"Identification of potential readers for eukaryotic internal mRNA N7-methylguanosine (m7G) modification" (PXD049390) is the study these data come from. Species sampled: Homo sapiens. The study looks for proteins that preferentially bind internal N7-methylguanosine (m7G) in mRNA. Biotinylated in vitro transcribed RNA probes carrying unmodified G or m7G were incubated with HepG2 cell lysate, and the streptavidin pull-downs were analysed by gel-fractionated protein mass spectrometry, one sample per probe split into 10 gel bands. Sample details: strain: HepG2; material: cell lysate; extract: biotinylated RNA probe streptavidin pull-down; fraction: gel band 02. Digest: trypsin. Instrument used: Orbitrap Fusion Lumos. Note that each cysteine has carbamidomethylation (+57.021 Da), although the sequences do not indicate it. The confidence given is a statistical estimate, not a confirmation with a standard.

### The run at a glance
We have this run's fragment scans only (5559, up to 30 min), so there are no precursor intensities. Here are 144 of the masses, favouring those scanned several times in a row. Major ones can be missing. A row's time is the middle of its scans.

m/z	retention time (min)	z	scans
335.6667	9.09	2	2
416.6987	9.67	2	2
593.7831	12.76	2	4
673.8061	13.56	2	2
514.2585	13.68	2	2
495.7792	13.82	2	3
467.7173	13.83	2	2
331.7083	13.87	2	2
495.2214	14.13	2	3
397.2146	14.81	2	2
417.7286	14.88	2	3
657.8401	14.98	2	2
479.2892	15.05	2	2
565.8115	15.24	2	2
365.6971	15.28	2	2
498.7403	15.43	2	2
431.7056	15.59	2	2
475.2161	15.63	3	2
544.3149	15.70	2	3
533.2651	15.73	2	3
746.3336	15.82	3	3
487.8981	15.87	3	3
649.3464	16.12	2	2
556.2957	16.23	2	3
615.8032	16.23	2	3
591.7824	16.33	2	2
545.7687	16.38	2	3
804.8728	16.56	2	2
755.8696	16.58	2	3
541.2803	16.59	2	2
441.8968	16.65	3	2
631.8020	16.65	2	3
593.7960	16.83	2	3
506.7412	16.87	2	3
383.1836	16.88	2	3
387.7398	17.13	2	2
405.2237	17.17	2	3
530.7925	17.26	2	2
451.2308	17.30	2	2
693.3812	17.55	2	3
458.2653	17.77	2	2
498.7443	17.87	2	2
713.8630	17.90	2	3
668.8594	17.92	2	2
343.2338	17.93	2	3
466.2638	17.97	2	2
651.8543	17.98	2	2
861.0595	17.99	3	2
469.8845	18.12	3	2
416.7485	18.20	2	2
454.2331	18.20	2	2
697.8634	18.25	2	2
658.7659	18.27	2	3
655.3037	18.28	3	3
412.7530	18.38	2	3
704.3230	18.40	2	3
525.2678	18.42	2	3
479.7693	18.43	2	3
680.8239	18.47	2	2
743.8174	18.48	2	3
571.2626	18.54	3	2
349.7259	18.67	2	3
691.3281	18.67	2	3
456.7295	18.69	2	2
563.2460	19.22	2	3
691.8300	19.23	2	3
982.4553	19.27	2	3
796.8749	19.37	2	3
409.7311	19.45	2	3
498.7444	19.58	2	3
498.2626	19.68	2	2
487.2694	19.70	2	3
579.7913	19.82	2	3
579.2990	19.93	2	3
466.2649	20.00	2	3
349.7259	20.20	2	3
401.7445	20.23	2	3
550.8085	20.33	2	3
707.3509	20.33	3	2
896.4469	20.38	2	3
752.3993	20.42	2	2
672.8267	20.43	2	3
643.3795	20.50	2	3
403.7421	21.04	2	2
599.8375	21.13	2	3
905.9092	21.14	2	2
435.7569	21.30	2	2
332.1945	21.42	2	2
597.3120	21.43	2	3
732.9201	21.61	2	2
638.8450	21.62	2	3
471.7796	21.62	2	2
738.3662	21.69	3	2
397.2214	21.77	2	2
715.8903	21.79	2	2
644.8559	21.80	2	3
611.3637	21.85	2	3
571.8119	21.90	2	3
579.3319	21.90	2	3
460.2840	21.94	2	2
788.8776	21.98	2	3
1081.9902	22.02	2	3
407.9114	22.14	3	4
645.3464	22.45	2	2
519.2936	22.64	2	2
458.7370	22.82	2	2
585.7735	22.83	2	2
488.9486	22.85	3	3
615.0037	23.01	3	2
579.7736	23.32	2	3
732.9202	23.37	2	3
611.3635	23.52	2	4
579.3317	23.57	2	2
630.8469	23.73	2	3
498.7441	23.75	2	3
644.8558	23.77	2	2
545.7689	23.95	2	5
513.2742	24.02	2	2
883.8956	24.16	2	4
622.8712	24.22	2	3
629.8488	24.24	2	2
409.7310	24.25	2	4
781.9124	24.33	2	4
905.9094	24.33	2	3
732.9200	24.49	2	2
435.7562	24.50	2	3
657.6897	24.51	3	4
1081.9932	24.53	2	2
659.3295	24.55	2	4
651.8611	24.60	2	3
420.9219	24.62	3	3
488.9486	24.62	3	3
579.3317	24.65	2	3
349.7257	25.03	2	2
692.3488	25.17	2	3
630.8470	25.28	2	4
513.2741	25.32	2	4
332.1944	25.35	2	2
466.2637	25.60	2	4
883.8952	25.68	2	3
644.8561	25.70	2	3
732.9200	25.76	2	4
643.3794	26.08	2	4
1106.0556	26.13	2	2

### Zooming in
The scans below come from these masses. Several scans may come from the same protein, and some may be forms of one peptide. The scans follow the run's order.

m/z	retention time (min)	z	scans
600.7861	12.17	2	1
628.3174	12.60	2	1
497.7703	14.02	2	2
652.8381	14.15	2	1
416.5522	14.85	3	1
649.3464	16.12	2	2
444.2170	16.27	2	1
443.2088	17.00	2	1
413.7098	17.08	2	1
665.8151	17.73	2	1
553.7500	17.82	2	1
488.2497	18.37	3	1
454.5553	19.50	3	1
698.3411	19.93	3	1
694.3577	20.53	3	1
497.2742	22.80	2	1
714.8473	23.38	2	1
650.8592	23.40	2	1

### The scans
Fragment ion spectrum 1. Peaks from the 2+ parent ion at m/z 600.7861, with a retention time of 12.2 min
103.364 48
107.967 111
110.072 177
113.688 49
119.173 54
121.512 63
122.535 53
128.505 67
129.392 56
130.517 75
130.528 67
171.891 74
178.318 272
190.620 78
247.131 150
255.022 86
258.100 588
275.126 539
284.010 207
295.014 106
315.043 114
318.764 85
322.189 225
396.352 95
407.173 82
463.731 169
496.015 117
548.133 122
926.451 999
Proposed peptide: HHPPSHADFR (60%); something unlisted (40%)
Protein: FERM, ARHGEF and pleckstrin domain-containing protein 1 (FARP1, Q9Y4F1), if the peptide is right
Ions assigned:
103.364 48 unassigned
107.967 111 unassigned
110.072 177 Imm-H
113.688 49 unassigned
119.173 54 unassigned
121.512 63 unassigned
122.535 53 unassigned
128.505 67 unassigned
129.392 56 unassigned
130.517 75 unassigned
130.528 67 unassigned
171.891 74 unassigned
178.318 272 unassigned
190.620 78 unassigned
247.131 150 a2
255.022 86 unassigned
258.100 588 unassigned
275.126 539 b2
284.010 207 unassigned
295.014 106 unassigned
315.043 114 unassigned
318.764 85 unassigned
322.189 225 y2
396.352 95 unassigned
407.173 82 unassigned
463.731 169 y8²⁺
496.015 117 unassigned
548.133 122 unassigned
926.451 999 y8

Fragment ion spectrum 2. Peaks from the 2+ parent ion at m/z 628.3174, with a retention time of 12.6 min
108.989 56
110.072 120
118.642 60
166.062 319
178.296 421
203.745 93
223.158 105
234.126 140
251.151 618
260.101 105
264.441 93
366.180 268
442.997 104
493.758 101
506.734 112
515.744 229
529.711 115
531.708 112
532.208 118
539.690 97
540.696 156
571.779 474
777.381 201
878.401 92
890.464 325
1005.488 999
Proposed peptide: IHDISEEERK (90%)
Protein: PR domain zinc finger protein 10 (PRDM10, Q9NQV6)
Ions assigned:
108.989 56 unassigned
110.072 120 Imm-H
118.642 60 unassigned
166.062 319 unassigned
178.296 421 unassigned
203.745 93 unassigned
223.158 105 a2
234.126 140 unassigned
251.151 618 b2
260.101 105 unassigned
264.441 93 unassigned
366.180 268 b3
442.997 104 unassigned
493.758 101 unassigned
506.734 112 unassigned
515.744 229 unassigned
529.711 115 unassigned
531.708 112 unassigned
532.208 118 unassigned
539.690 97 unassigned
540.696 156 unassigned
571.779 474 y9²⁺
777.381 201 y6
878.401 92 unassigned
890.464 325 y7
1005.488 999 y8

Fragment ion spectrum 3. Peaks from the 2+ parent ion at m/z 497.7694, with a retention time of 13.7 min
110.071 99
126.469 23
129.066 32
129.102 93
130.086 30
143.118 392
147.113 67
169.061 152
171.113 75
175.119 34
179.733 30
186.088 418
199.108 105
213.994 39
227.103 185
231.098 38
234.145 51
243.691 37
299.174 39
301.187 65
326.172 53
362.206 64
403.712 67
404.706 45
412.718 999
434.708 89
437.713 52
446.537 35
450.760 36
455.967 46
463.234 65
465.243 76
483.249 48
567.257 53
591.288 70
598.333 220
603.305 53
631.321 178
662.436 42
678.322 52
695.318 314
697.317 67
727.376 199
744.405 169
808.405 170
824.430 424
Proposed peptide: GLPEVHQSK (99%)
Protein: Ubinuclein-1 (UBN1, Q9NPG3)
Ions assigned:
110.071 99 Imm-H
126.469 23 unassigned
129.066 32 unassigned
129.102 93 y1-H2O
130.086 30 y1-NH3
143.118 392 a2
147.113 67 y1
169.061 152 unassigned
171.113 75 b2
175.119 34 unassigned
179.733 30 unassigned
186.088 418 unassigned
199.108 105 int(PE-CO)
213.994 39 unassigned
227.103 185 int(PE)
231.098 38 unassigned
234.145 51 y2
243.691 37 unassigned
299.174 39 unassigned
301.187 65 unassigned
326.172 53 int(PEV)
362.206 64 y3
403.712 67 y7-H2O²⁺
404.706 45 unassigned
412.718 999 y7²⁺
434.708 89 unassigned
437.713 52 unassigned
446.537 35 unassigned
450.760 36 unassigned
455.967 46 unassigned
463.234 65 int(PEVH)
465.243 76 unassigned
483.249 48 unassigned
567.257 53 unassigned
591.288 70 int(PEVHQ)
598.333 220 y5
603.305 53 unassigned
631.321 178 unassigned
662.436 42 unassigned
678.322 52 int(PEVHQS)
695.318 314 unassigned
697.317 67 unassigned
727.376 199 y6
744.405 169 unassigned
808.405 170 unassigned
824.430 424 y7

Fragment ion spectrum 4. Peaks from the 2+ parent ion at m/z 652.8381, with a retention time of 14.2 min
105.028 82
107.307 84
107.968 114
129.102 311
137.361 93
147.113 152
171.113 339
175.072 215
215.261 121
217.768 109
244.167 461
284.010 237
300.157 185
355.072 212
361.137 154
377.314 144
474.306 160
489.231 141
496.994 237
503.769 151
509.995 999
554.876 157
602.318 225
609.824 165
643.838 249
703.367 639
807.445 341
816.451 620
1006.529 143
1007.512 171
Proposed peptide: SSADKIGEVSSPK (99%)
Protein: Replication factor C subunit 1 (RFC1, P35251)
Ions assigned:
105.028 82 unassigned
107.307 84 unassigned
107.968 114 unassigned
129.102 311 y1-H2O
137.361 93 unassigned
147.113 152 y1
171.113 339 unassigned
175.072 215 b2
215.261 121 unassigned
217.768 109 unassigned
244.167 461 y2
284.010 237 unassigned
300.157 185 int(IGE)
355.072 212 unassigned
361.137 154 b4
377.314 144 unassigned
474.306 160 unassigned
489.231 141 b5
496.994 237 unassigned
503.769 151 unassigned
509.995 999 unassigned
554.876 157 unassigned
602.318 225 b6
609.824 165 unassigned
643.838 249 precursor-H2O²⁺
703.367 639 y7
807.445 341 unassigned
816.451 620 y8
1006.529 143 unassigned
1007.512 171 unassigned

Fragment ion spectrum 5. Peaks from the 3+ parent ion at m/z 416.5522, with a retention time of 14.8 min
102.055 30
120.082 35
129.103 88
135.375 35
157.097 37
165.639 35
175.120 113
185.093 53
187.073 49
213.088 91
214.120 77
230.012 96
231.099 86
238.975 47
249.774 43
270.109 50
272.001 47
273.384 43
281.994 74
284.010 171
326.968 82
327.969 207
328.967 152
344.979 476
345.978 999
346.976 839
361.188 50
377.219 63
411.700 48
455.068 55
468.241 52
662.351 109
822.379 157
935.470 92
Proposed peptide: VGGVLCTEEKR (99%)
Protein: Ubinuclein-1 (UBN1, Q9NPG3)
Ions assigned:
102.055 30 Imm-E
120.082 35 unassigned
129.103 88 a2
135.375 35 unassigned
157.097 37 b2
165.639 35 unassigned
175.120 113 y1
185.093 53 unassigned
187.073 49 unassigned
213.088 91 unassigned
214.120 77 b3
230.012 96 unassigned
231.099 86 unassigned
238.975 47 unassigned
249.774 43 unassigned
270.109 50 unassigned
272.001 47 unassigned
273.384 43 unassigned
281.994 74 unassigned
284.010 171 unassigned
326.968 82 unassigned
327.969 207 unassigned
328.967 152 unassigned
344.979 476 unassigned
345.978 999 unassigned
346.976 839 unassigned
361.188 50 unassigned
377.219 63 unassigned
411.700 48 y6²⁺
455.068 55 unassigned
468.241 52 y7²⁺
662.351 109 y5
822.379 157 y6
935.470 92 y7

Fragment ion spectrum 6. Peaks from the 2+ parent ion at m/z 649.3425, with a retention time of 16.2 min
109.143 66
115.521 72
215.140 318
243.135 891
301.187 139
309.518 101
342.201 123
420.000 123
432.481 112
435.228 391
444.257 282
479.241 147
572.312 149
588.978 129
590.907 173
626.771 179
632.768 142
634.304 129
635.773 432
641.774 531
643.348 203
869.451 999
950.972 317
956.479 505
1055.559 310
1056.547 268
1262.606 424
Proposed peptide: LEVSPEAQPTAR (99%)
Protein: Rab11 family-interacting protein 1 (RAB11FIP1, Q6WKZ4)
Ions assigned:
109.143 66 unassigned
115.521 72 unassigned
215.140 318 a2
243.135 891 b2
301.187 139 unassigned
309.518 101 unassigned
342.201 123 b3
420.000 123 unassigned
432.481 112 unassigned
435.228 391 y8²⁺
444.257 282 y4
479.241 147 unassigned
572.312 149 y5
588.978 129 unassigned
590.907 173 unassigned
626.771 179 unassigned
632.768 142 unassigned
634.304 129 unassigned
635.773 432 unassigned
641.774 531 unassigned
643.348 203 y6
869.451 999 y8
950.972 317 unassigned
956.479 505 y9
1055.559 310 y10
1056.547 268 unassigned
1262.606 424 unassigned

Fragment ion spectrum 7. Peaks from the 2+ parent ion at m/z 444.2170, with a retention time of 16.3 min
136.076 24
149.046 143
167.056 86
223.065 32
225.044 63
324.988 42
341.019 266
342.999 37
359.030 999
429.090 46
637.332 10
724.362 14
Proposed peptide: YSELYGR (90%)
Protein: Transcription initiation factor TFIID subunit 3 (TAF3, Q5VWG9)
Ions assigned:
136.076 24 Imm-Y
149.046 143 unassigned
167.056 86 unassigned
223.065 32 unassigned
225.044 63 unassigned
324.988 42 unassigned
341.019 266 unassigned
342.999 37 unassigned
359.030 999 unassigned
429.090 46 unassigned
637.332 10 y5
724.362 14 y6

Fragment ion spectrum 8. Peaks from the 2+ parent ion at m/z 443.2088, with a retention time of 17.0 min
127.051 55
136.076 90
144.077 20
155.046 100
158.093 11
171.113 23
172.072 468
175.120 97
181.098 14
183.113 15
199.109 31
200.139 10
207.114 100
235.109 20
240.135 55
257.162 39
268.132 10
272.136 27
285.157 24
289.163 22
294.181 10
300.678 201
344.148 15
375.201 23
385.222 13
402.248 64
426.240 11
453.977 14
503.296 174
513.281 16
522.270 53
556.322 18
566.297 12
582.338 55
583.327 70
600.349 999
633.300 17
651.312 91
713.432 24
Proposed peptide: AYEFAER (65%); something unlisted (35%)
Protein: Clathrin heavy chain 1 (CLTC, Q00610) (or a close relative), if the peptide is right
Ions assigned:
127.051 55 unassigned
136.076 90 Imm-Y
144.077 20 unassigned
155.046 100 unassigned
158.093 11 y1-NH3
171.113 23 unassigned
172.072 468 unassigned
175.120 97 y1
181.098 14 unassigned
183.113 15 unassigned
199.109 31 unassigned
200.139 10 unassigned
207.114 100 a2
235.109 20 b2
240.135 55 unassigned
257.162 39 unassigned
268.132 10 unassigned
272.136 27 unassigned
285.157 24 unassigned
289.163 22 unassigned
294.181 10 unassigned
300.678 201 unassigned
344.148 15 unassigned
375.201 23 y3
385.222 13 unassigned
402.248 64 unassigned
426.240 11 unassigned
453.977 14 unassigned
503.296 174 unassigned
513.281 16 unassigned
522.270 53 y4
556.322 18 unassigned
566.297 12 unassigned
582.338 55 unassigned
583.327 70 unassigned
600.349 999 unassigned
633.300 17 y5-H2O
651.312 91 y5
713.432 24 unassigned

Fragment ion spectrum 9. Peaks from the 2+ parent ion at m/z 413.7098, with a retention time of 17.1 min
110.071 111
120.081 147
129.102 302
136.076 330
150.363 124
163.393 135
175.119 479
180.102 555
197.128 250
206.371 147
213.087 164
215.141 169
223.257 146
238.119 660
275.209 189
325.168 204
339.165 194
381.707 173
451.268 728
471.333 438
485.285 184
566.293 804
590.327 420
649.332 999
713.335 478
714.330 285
Proposed peptide: not identified

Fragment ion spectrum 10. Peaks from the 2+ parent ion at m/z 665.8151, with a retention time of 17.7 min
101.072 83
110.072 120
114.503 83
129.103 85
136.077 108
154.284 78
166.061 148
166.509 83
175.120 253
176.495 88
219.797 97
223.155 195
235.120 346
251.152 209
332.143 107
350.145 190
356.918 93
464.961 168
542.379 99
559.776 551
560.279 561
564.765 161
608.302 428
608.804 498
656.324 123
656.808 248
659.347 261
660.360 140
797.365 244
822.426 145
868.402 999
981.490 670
Proposed peptide: DPHLACVAYER (95%)
Protein: Clathrin heavy chain 1 (CLTC, Q00610) (or a close relative)
Ions assigned:
101.072 83 unassigned
110.072 120 Imm-H
114.503 83 unassigned
129.103 85 unassigned
136.077 108 Imm-Y
154.284 78 unassigned
166.061 148 unassigned
166.509 83 unassigned
175.120 253 y1
176.495 88 unassigned
219.797 97 unassigned
223.155 195 int(HL-CO)
235.120 346 int(PH)
251.152 209 int(HL)
332.143 107 unassigned
350.145 190 b3
356.918 93 unassigned
464.961 168 unassigned
542.379 99 unassigned
559.776 551 y9²⁺
560.279 561 y9²⁺ iso1
564.765 161 unassigned
608.302 428 y10²⁺
608.804 498 y10²⁺ iso1
656.324 123 unassigned
656.808 248 precursor-H2O²⁺
659.347 261 unassigned
660.360 140 unassigned
797.365 244 y6
822.426 145 unassigned
868.402 999 y7
981.490 670 y8

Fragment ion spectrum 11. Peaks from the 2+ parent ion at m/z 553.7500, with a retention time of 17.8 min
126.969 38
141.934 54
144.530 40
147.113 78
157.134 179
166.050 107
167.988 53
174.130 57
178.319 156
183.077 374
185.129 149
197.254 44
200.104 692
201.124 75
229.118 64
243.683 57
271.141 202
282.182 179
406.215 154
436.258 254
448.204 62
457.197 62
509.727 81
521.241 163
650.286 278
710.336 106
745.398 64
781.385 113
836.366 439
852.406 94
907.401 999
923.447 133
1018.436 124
Proposed peptide: AQAWEDCVK (99%)
Protein: Ubinuclein-1 (UBN1, Q9NPG3)
Ions assigned:
126.969 38 unassigned
141.934 54 unassigned
144.530 40 unassigned
147.113 78 y1
157.134 179 unassigned
166.050 107 unassigned
167.988 53 unassigned
174.130 57 unassigned
178.319 156 unassigned
183.077 374 b2-NH3
185.129 149 unassigned
197.254 44 unassigned
200.104 692 b2
201.124 75 unassigned
229.118 64 unassigned
243.683 57 unassigned
271.141 202 b3
282.182 179 unassigned
406.215 154 y3
436.258 254 unassigned
448.204 62 unassigned
457.197 62 unassigned
509.727 81 y8-NH3²⁺
521.241 163 y4
650.286 278 y5
710.336 106 unassigned
745.398 64 unassigned
781.385 113 unassigned
836.366 439 y6
852.406 94 unassigned
907.401 999 y7
923.447 133 unassigned
1018.436 124 y8-NH3

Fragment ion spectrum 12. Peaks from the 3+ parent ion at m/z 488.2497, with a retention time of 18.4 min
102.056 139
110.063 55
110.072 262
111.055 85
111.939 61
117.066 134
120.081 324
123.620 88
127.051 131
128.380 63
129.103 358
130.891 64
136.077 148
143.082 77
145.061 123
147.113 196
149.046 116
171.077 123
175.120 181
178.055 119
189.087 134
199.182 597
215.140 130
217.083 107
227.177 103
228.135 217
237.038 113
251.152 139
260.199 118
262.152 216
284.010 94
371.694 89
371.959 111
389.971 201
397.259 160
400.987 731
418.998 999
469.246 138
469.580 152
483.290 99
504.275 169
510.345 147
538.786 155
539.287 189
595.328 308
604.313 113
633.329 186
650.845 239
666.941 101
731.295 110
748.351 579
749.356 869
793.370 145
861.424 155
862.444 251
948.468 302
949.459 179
Proposed peptide: GSELKDCYIHLK (99%)
Protein: PR domain zinc finger protein 10 (PRDM10, Q9NQV6)
Ions assigned:
102.056 139 Imm-E
110.063 55 unassigned
110.072 262 Imm-H
111.055 85 unassigned
111.939 61 unassigned
117.066 134 a2
120.081 324 unassigned
123.620 88 unassigned
127.051 131 b2-H2O
128.380 63 unassigned
129.103 358 y1-H2O
130.891 64 unassigned
136.077 148 Imm-Y
143.082 77 unassigned
145.061 123 b2
147.113 196 y1
149.046 116 unassigned
171.077 123 unassigned
175.120 181 unassigned
178.055 119 unassigned
189.087 134 unassigned
199.182 597 unassigned
215.140 130 unassigned
217.083 107 unassigned
227.177 103 unassigned
228.135 217 unassigned
237.038 113 unassigned
251.152 139 unassigned
260.199 118 y2
262.152 216 unassigned
284.010 94 unassigned
371.694 89 unassigned
371.959 111 unassigned
389.971 201 unassigned
397.259 160 y3
400.987 731 unassigned
418.998 999 unassigned
469.246 138 y11³⁺
469.580 152 y11³⁺ iso1
483.290 99 unassigned
504.275 169 unassigned
510.345 147 y4
538.786 155 y8²⁺
539.287 189 y8²⁺ iso1
595.328 308 y9²⁺
604.313 113 unassigned
633.329 186 unassigned
650.845 239 y10-H2O²⁺
666.941 101 unassigned
731.295 110 unassigned
748.351 579 unassigned
749.356 869 unassigned
793.370 145 unassigned
861.424 155 unassigned
862.444 251 unassigned
948.468 302 y7
949.459 179 unassigned

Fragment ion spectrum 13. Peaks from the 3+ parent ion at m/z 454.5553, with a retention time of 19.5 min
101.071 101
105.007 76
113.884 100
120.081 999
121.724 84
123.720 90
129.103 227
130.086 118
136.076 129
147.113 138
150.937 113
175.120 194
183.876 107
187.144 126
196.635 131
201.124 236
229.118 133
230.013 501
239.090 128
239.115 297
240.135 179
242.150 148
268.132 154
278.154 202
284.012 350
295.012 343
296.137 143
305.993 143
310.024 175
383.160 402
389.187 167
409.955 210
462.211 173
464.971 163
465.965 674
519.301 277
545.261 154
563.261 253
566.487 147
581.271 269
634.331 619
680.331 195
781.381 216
Proposed peptide: THGPSTFDLQMK (99%)
Protein: Zinc finger CCCH domain-containing protein 7B (ZC3H7B, Q9UGR2)
Ions assigned:
101.071 101 Imm-Q
105.007 76 unassigned
113.884 100 unassigned
120.081 999 Imm-F
121.724 84 unassigned
123.720 90 unassigned
129.103 227 y1-H2O
130.086 118 y1-NH3
136.076 129 unassigned
147.113 138 y1
150.937 113 unassigned
175.120 194 unassigned
183.876 107 unassigned
187.144 126 unassigned
196.635 131 unassigned
201.124 236 unassigned
229.118 133 unassigned
230.013 501 unassigned
239.090 128 unassigned
239.115 297 b2
240.135 179 unassigned
242.150 148 unassigned
268.132 154 unassigned
278.154 202 y2
284.012 350 unassigned
295.012 343 unassigned
296.137 143 b3
305.993 143 unassigned
310.024 175 unassigned
383.160 402 unassigned
389.187 167 y3-NH3
409.955 210 unassigned
462.211 173 b5-H2O
464.971 163 unassigned
465.965 674 unassigned
519.301 277 y4
545.261 154 unassigned
563.261 253 b6-H2O
566.487 147 unassigned
581.271 269 b6
634.331 619 y5
680.331 195 unassigned
781.381 216 unassigned

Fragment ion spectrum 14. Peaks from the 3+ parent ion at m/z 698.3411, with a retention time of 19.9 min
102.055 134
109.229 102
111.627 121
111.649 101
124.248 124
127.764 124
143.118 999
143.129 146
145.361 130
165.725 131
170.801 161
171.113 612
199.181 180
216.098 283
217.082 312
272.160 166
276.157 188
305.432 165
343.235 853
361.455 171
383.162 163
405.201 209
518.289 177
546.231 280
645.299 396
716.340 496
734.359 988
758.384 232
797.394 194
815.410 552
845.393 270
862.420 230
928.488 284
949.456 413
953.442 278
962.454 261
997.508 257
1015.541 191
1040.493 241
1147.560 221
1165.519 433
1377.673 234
Proposed peptide: AVTSGHYVLSESQSELEEK (99%)
Protein: PR domain zinc finger protein 10 (PRDM10, Q9NQV6)
Ions assigned:
102.055 134 Imm-E
109.229 102 unassigned
111.627 121 unassigned
111.649 101 unassigned
124.248 124 unassigned
127.764 124 unassigned
143.118 999 a2
143.129 146 unassigned
145.361 130 unassigned
165.725 131 unassigned
170.801 161 unassigned
171.113 612 b2
199.181 180 unassigned
216.098 283 int(SQ)
217.082 312 int(SE)
272.160 166 b3
276.157 188 y2
305.432 165 unassigned
343.235 853 unassigned
361.455 171 unassigned
383.162 163 unassigned
405.201 209 y3
518.289 177 y4
546.231 280 unassigned
645.299 396 unassigned
716.340 496 b7
734.359 988 y6
758.384 232 unassigned
797.394 194 b8-H2O
815.410 552 b8
845.393 270 y7-NH3
862.420 230 y7
928.488 284 b9
949.456 413 y8
953.442 278 y17-NH3²⁺
962.454 261 unassigned
997.508 257 b10-H2O
1015.541 191 b10
1040.493 241 unassigned
1147.560 221 unassigned
1165.519 433 y10
1377.673 234 y12

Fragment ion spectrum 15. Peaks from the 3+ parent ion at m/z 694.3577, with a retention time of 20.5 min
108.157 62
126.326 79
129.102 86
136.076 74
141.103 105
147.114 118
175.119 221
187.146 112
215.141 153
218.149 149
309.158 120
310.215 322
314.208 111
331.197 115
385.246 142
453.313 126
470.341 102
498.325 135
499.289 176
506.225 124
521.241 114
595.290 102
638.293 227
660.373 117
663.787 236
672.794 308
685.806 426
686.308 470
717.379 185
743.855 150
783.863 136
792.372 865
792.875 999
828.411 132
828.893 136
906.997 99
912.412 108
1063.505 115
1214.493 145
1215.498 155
Proposed peptide: LTLVAPPGGPN[+0.9840]GDSSGGTQGVAK (85%); something unlisted (15%)
Protein: Ubinuclein-1 (UBN1, Q9NPG3)
Ions assigned:
108.157 62 unassigned
126.326 79 unassigned
129.102 86 y1-H2O
136.076 74 unassigned
141.103 105 unassigned
147.114 118 y1
175.119 221 unassigned
187.146 112 a2
215.141 153 b2
218.149 149 y2
309.158 120 int(PPGG)
310.215 322 b3-H2O
314.208 111 int(TLV)
331.197 115 unassigned
385.246 142 int(TLVA)
453.313 126 unassigned
470.341 102 unassigned
498.325 135 b5
499.289 176 unassigned
506.225 124 unassigned
521.241 114 int(PPGGPN[+0.9840])
595.290 102 unassigned
638.293 227 y14²⁺
660.373 117 y7
663.787 236 unassigned
672.794 308 unassigned
685.806 426 unassigned
686.308 470 y16-H2O²⁺
717.379 185 y8
743.855 150 y17²⁺
783.863 136 y18-NH3²⁺
792.372 865 y18²⁺
792.875 999 y18²⁺ iso1
828.411 132 unassigned
828.893 136 unassigned
906.997 99 unassigned
912.412 108 unassigned
1063.505 115 y12
1214.493 145 unassigned
1215.498 155 unassigned

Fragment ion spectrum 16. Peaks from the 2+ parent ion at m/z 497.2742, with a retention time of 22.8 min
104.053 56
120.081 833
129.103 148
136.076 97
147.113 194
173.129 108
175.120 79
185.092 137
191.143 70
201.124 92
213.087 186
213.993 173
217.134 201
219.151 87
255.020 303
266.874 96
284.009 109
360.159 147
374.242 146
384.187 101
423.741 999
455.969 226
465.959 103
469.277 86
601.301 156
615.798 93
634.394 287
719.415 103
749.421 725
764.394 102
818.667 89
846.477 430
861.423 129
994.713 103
Proposed peptide: FPDFIQVK (99%)
Protein: PR domain zinc finger protein 10 (PRDM10, Q9NQV6)
Ions assigned:
104.053 56 unassigned
120.081 833 Imm-F
129.103 148 y1-H2O
136.076 97 unassigned
147.113 194 y1
173.129 108 unassigned
175.120 79 unassigned
185.092 137 int(PD-CO)
191.143 70 unassigned
201.124 92 unassigned
213.087 186 int(PD)
213.993 173 unassigned
217.134 201 a2
219.151 87 unassigned
255.020 303 unassigned
266.874 96 unassigned
284.009 109 unassigned
360.159 147 b3
374.242 146 y3
384.187 101 unassigned
423.741 999 y7²⁺
455.969 226 unassigned
465.959 103 unassigned
469.277 86 unassigned
601.301 156 int(PDFIQ)
615.798 93 unassigned
634.394 287 y5
719.415 103 unassigned
749.421 725 y6
764.394 102 unassigned
818.667 89 unassigned
846.477 430 y7
861.423 129 unassigned
994.713 103 unassigned

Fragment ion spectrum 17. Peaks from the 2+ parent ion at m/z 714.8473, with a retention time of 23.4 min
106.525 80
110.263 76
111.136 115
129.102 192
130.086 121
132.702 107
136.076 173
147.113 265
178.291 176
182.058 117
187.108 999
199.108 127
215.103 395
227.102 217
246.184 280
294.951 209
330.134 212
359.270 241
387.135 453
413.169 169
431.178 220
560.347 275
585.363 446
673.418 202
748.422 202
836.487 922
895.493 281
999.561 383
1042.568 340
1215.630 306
Proposed peptide: CPEFFYPELVK (99%)
Protein: Ubinuclein-1 (UBN1, Q9NPG3)
Ions assigned:
106.525 80 unassigned
110.263 76 unassigned
111.136 115 unassigned
129.102 192 y1-H2O
130.086 121 y1-NH3
132.702 107 unassigned
136.076 173 Imm-Y
147.113 265 y1
178.291 176 unassigned
182.058 117 unassigned
187.108 999 unassigned
199.108 127 unassigned
215.103 395 unassigned
227.102 217 unassigned
246.184 280 y2
294.951 209 unassigned
330.134 212 unassigned
359.270 241 y3
387.135 453 b3
413.169 169 unassigned
431.178 220 unassigned
560.347 275 unassigned
585.363 446 y5
673.418 202 unassigned
748.422 202 y6
836.487 922 unassigned
895.493 281 y7
999.561 383 unassigned
1042.568 340 y8
1215.630 306 unassigned

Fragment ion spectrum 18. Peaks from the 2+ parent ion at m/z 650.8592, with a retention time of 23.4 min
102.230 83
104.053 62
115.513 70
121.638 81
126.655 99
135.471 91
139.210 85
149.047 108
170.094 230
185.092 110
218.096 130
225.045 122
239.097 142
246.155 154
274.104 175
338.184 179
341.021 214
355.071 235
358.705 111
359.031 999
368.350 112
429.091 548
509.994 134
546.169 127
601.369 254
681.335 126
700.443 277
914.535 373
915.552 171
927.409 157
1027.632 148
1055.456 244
Proposed peptide: GDTLDVVLLEAR (90%)
Protein: Transcription initiation factor TFIID subunit 3 (TAF3, Q5VWG9)
Ions assigned:
102.230 83 unassigned
104.053 62 unassigned
115.513 70 unassigned
121.638 81 unassigned
126.655 99 unassigned
135.471 91 unassigned
139.210 85 unassigned
149.047 108 unassigned
170.094 230 unassigned
185.092 110 unassigned
218.096 130 unassigned
225.045 122 unassigned
239.097 142 unassigned
246.155 154 y2
274.104 175 b3
338.184 179 unassigned
341.021 214 unassigned
355.071 235 unassigned
358.705 111 unassigned
359.031 999 unassigned
368.350 112 unassigned
429.091 548 unassigned
509.994 134 unassigned
546.169 127 unassigned
601.369 254 y5
681.335 126 unassigned
700.443 277 y6
914.535 373 y8
915.552 171 unassigned
927.409 157 unassigned
1027.632 148 y9
1055.456 244 unassigned

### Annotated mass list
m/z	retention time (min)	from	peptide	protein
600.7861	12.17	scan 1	HHPPSHADFR (uncertain)	FARP1, if the peptide is right
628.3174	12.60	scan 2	IHDISEEERK	PRDM10
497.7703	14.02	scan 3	GLPEVHQSK	UBN1
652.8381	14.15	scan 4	SSADKIGEVSSPK	RFC1
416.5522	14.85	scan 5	VGGVLCTEEKR	UBN1
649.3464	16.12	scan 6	LEVSPEAQPTAR	RAB11FIP1
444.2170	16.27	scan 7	YSELYGR	TAF3
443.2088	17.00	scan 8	AYEFAER (uncertain)	CLTC (or a close relative), if the peptide is right
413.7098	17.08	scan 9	unassigned	-
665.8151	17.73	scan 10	DPHLACVAYER	CLTC (or a close relative)
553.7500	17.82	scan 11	AQAWEDCVK	UBN1
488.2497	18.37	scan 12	GSELKDCYIHLK	PRDM10
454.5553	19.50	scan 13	THGPSTFDLQMK	ZC3H7B
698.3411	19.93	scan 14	AVTSGHYVLSESQSELEEK	PRDM10
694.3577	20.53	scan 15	LTLVAPPGGPN[+0.9840]GDSSGGTQGVAK	UBN1
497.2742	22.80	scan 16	FPDFIQVK	PRDM10
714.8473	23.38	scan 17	CPEFFYPELVK	UBN1
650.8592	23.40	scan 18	GDTLDVVLLEAR	TAF3

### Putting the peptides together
- Scans 2, 12, 14 and 16: 4 peptides of PR domain zinc finger protein 10 (PRDM10, Q9NQV6). These scans cover residues 243-254, 337-346, 625-632 and 1077-1095 of its 1147 residues.
- Scans 3, 5, 11, 15 and 17: 5 peptides of Ubinuclein-1 (UBN1, Q9NPG3). These scans cover residues 59-69, 542-550, 706-716, 772-780 and 964-986 of its 1134 residues.
- Scans 7 and 18: 2 peptides of Transcription initiation factor TFIID subunit 3 (TAF3, Q5VWG9). These scans cover residues 52-58 and 202-213 of its 929 residues.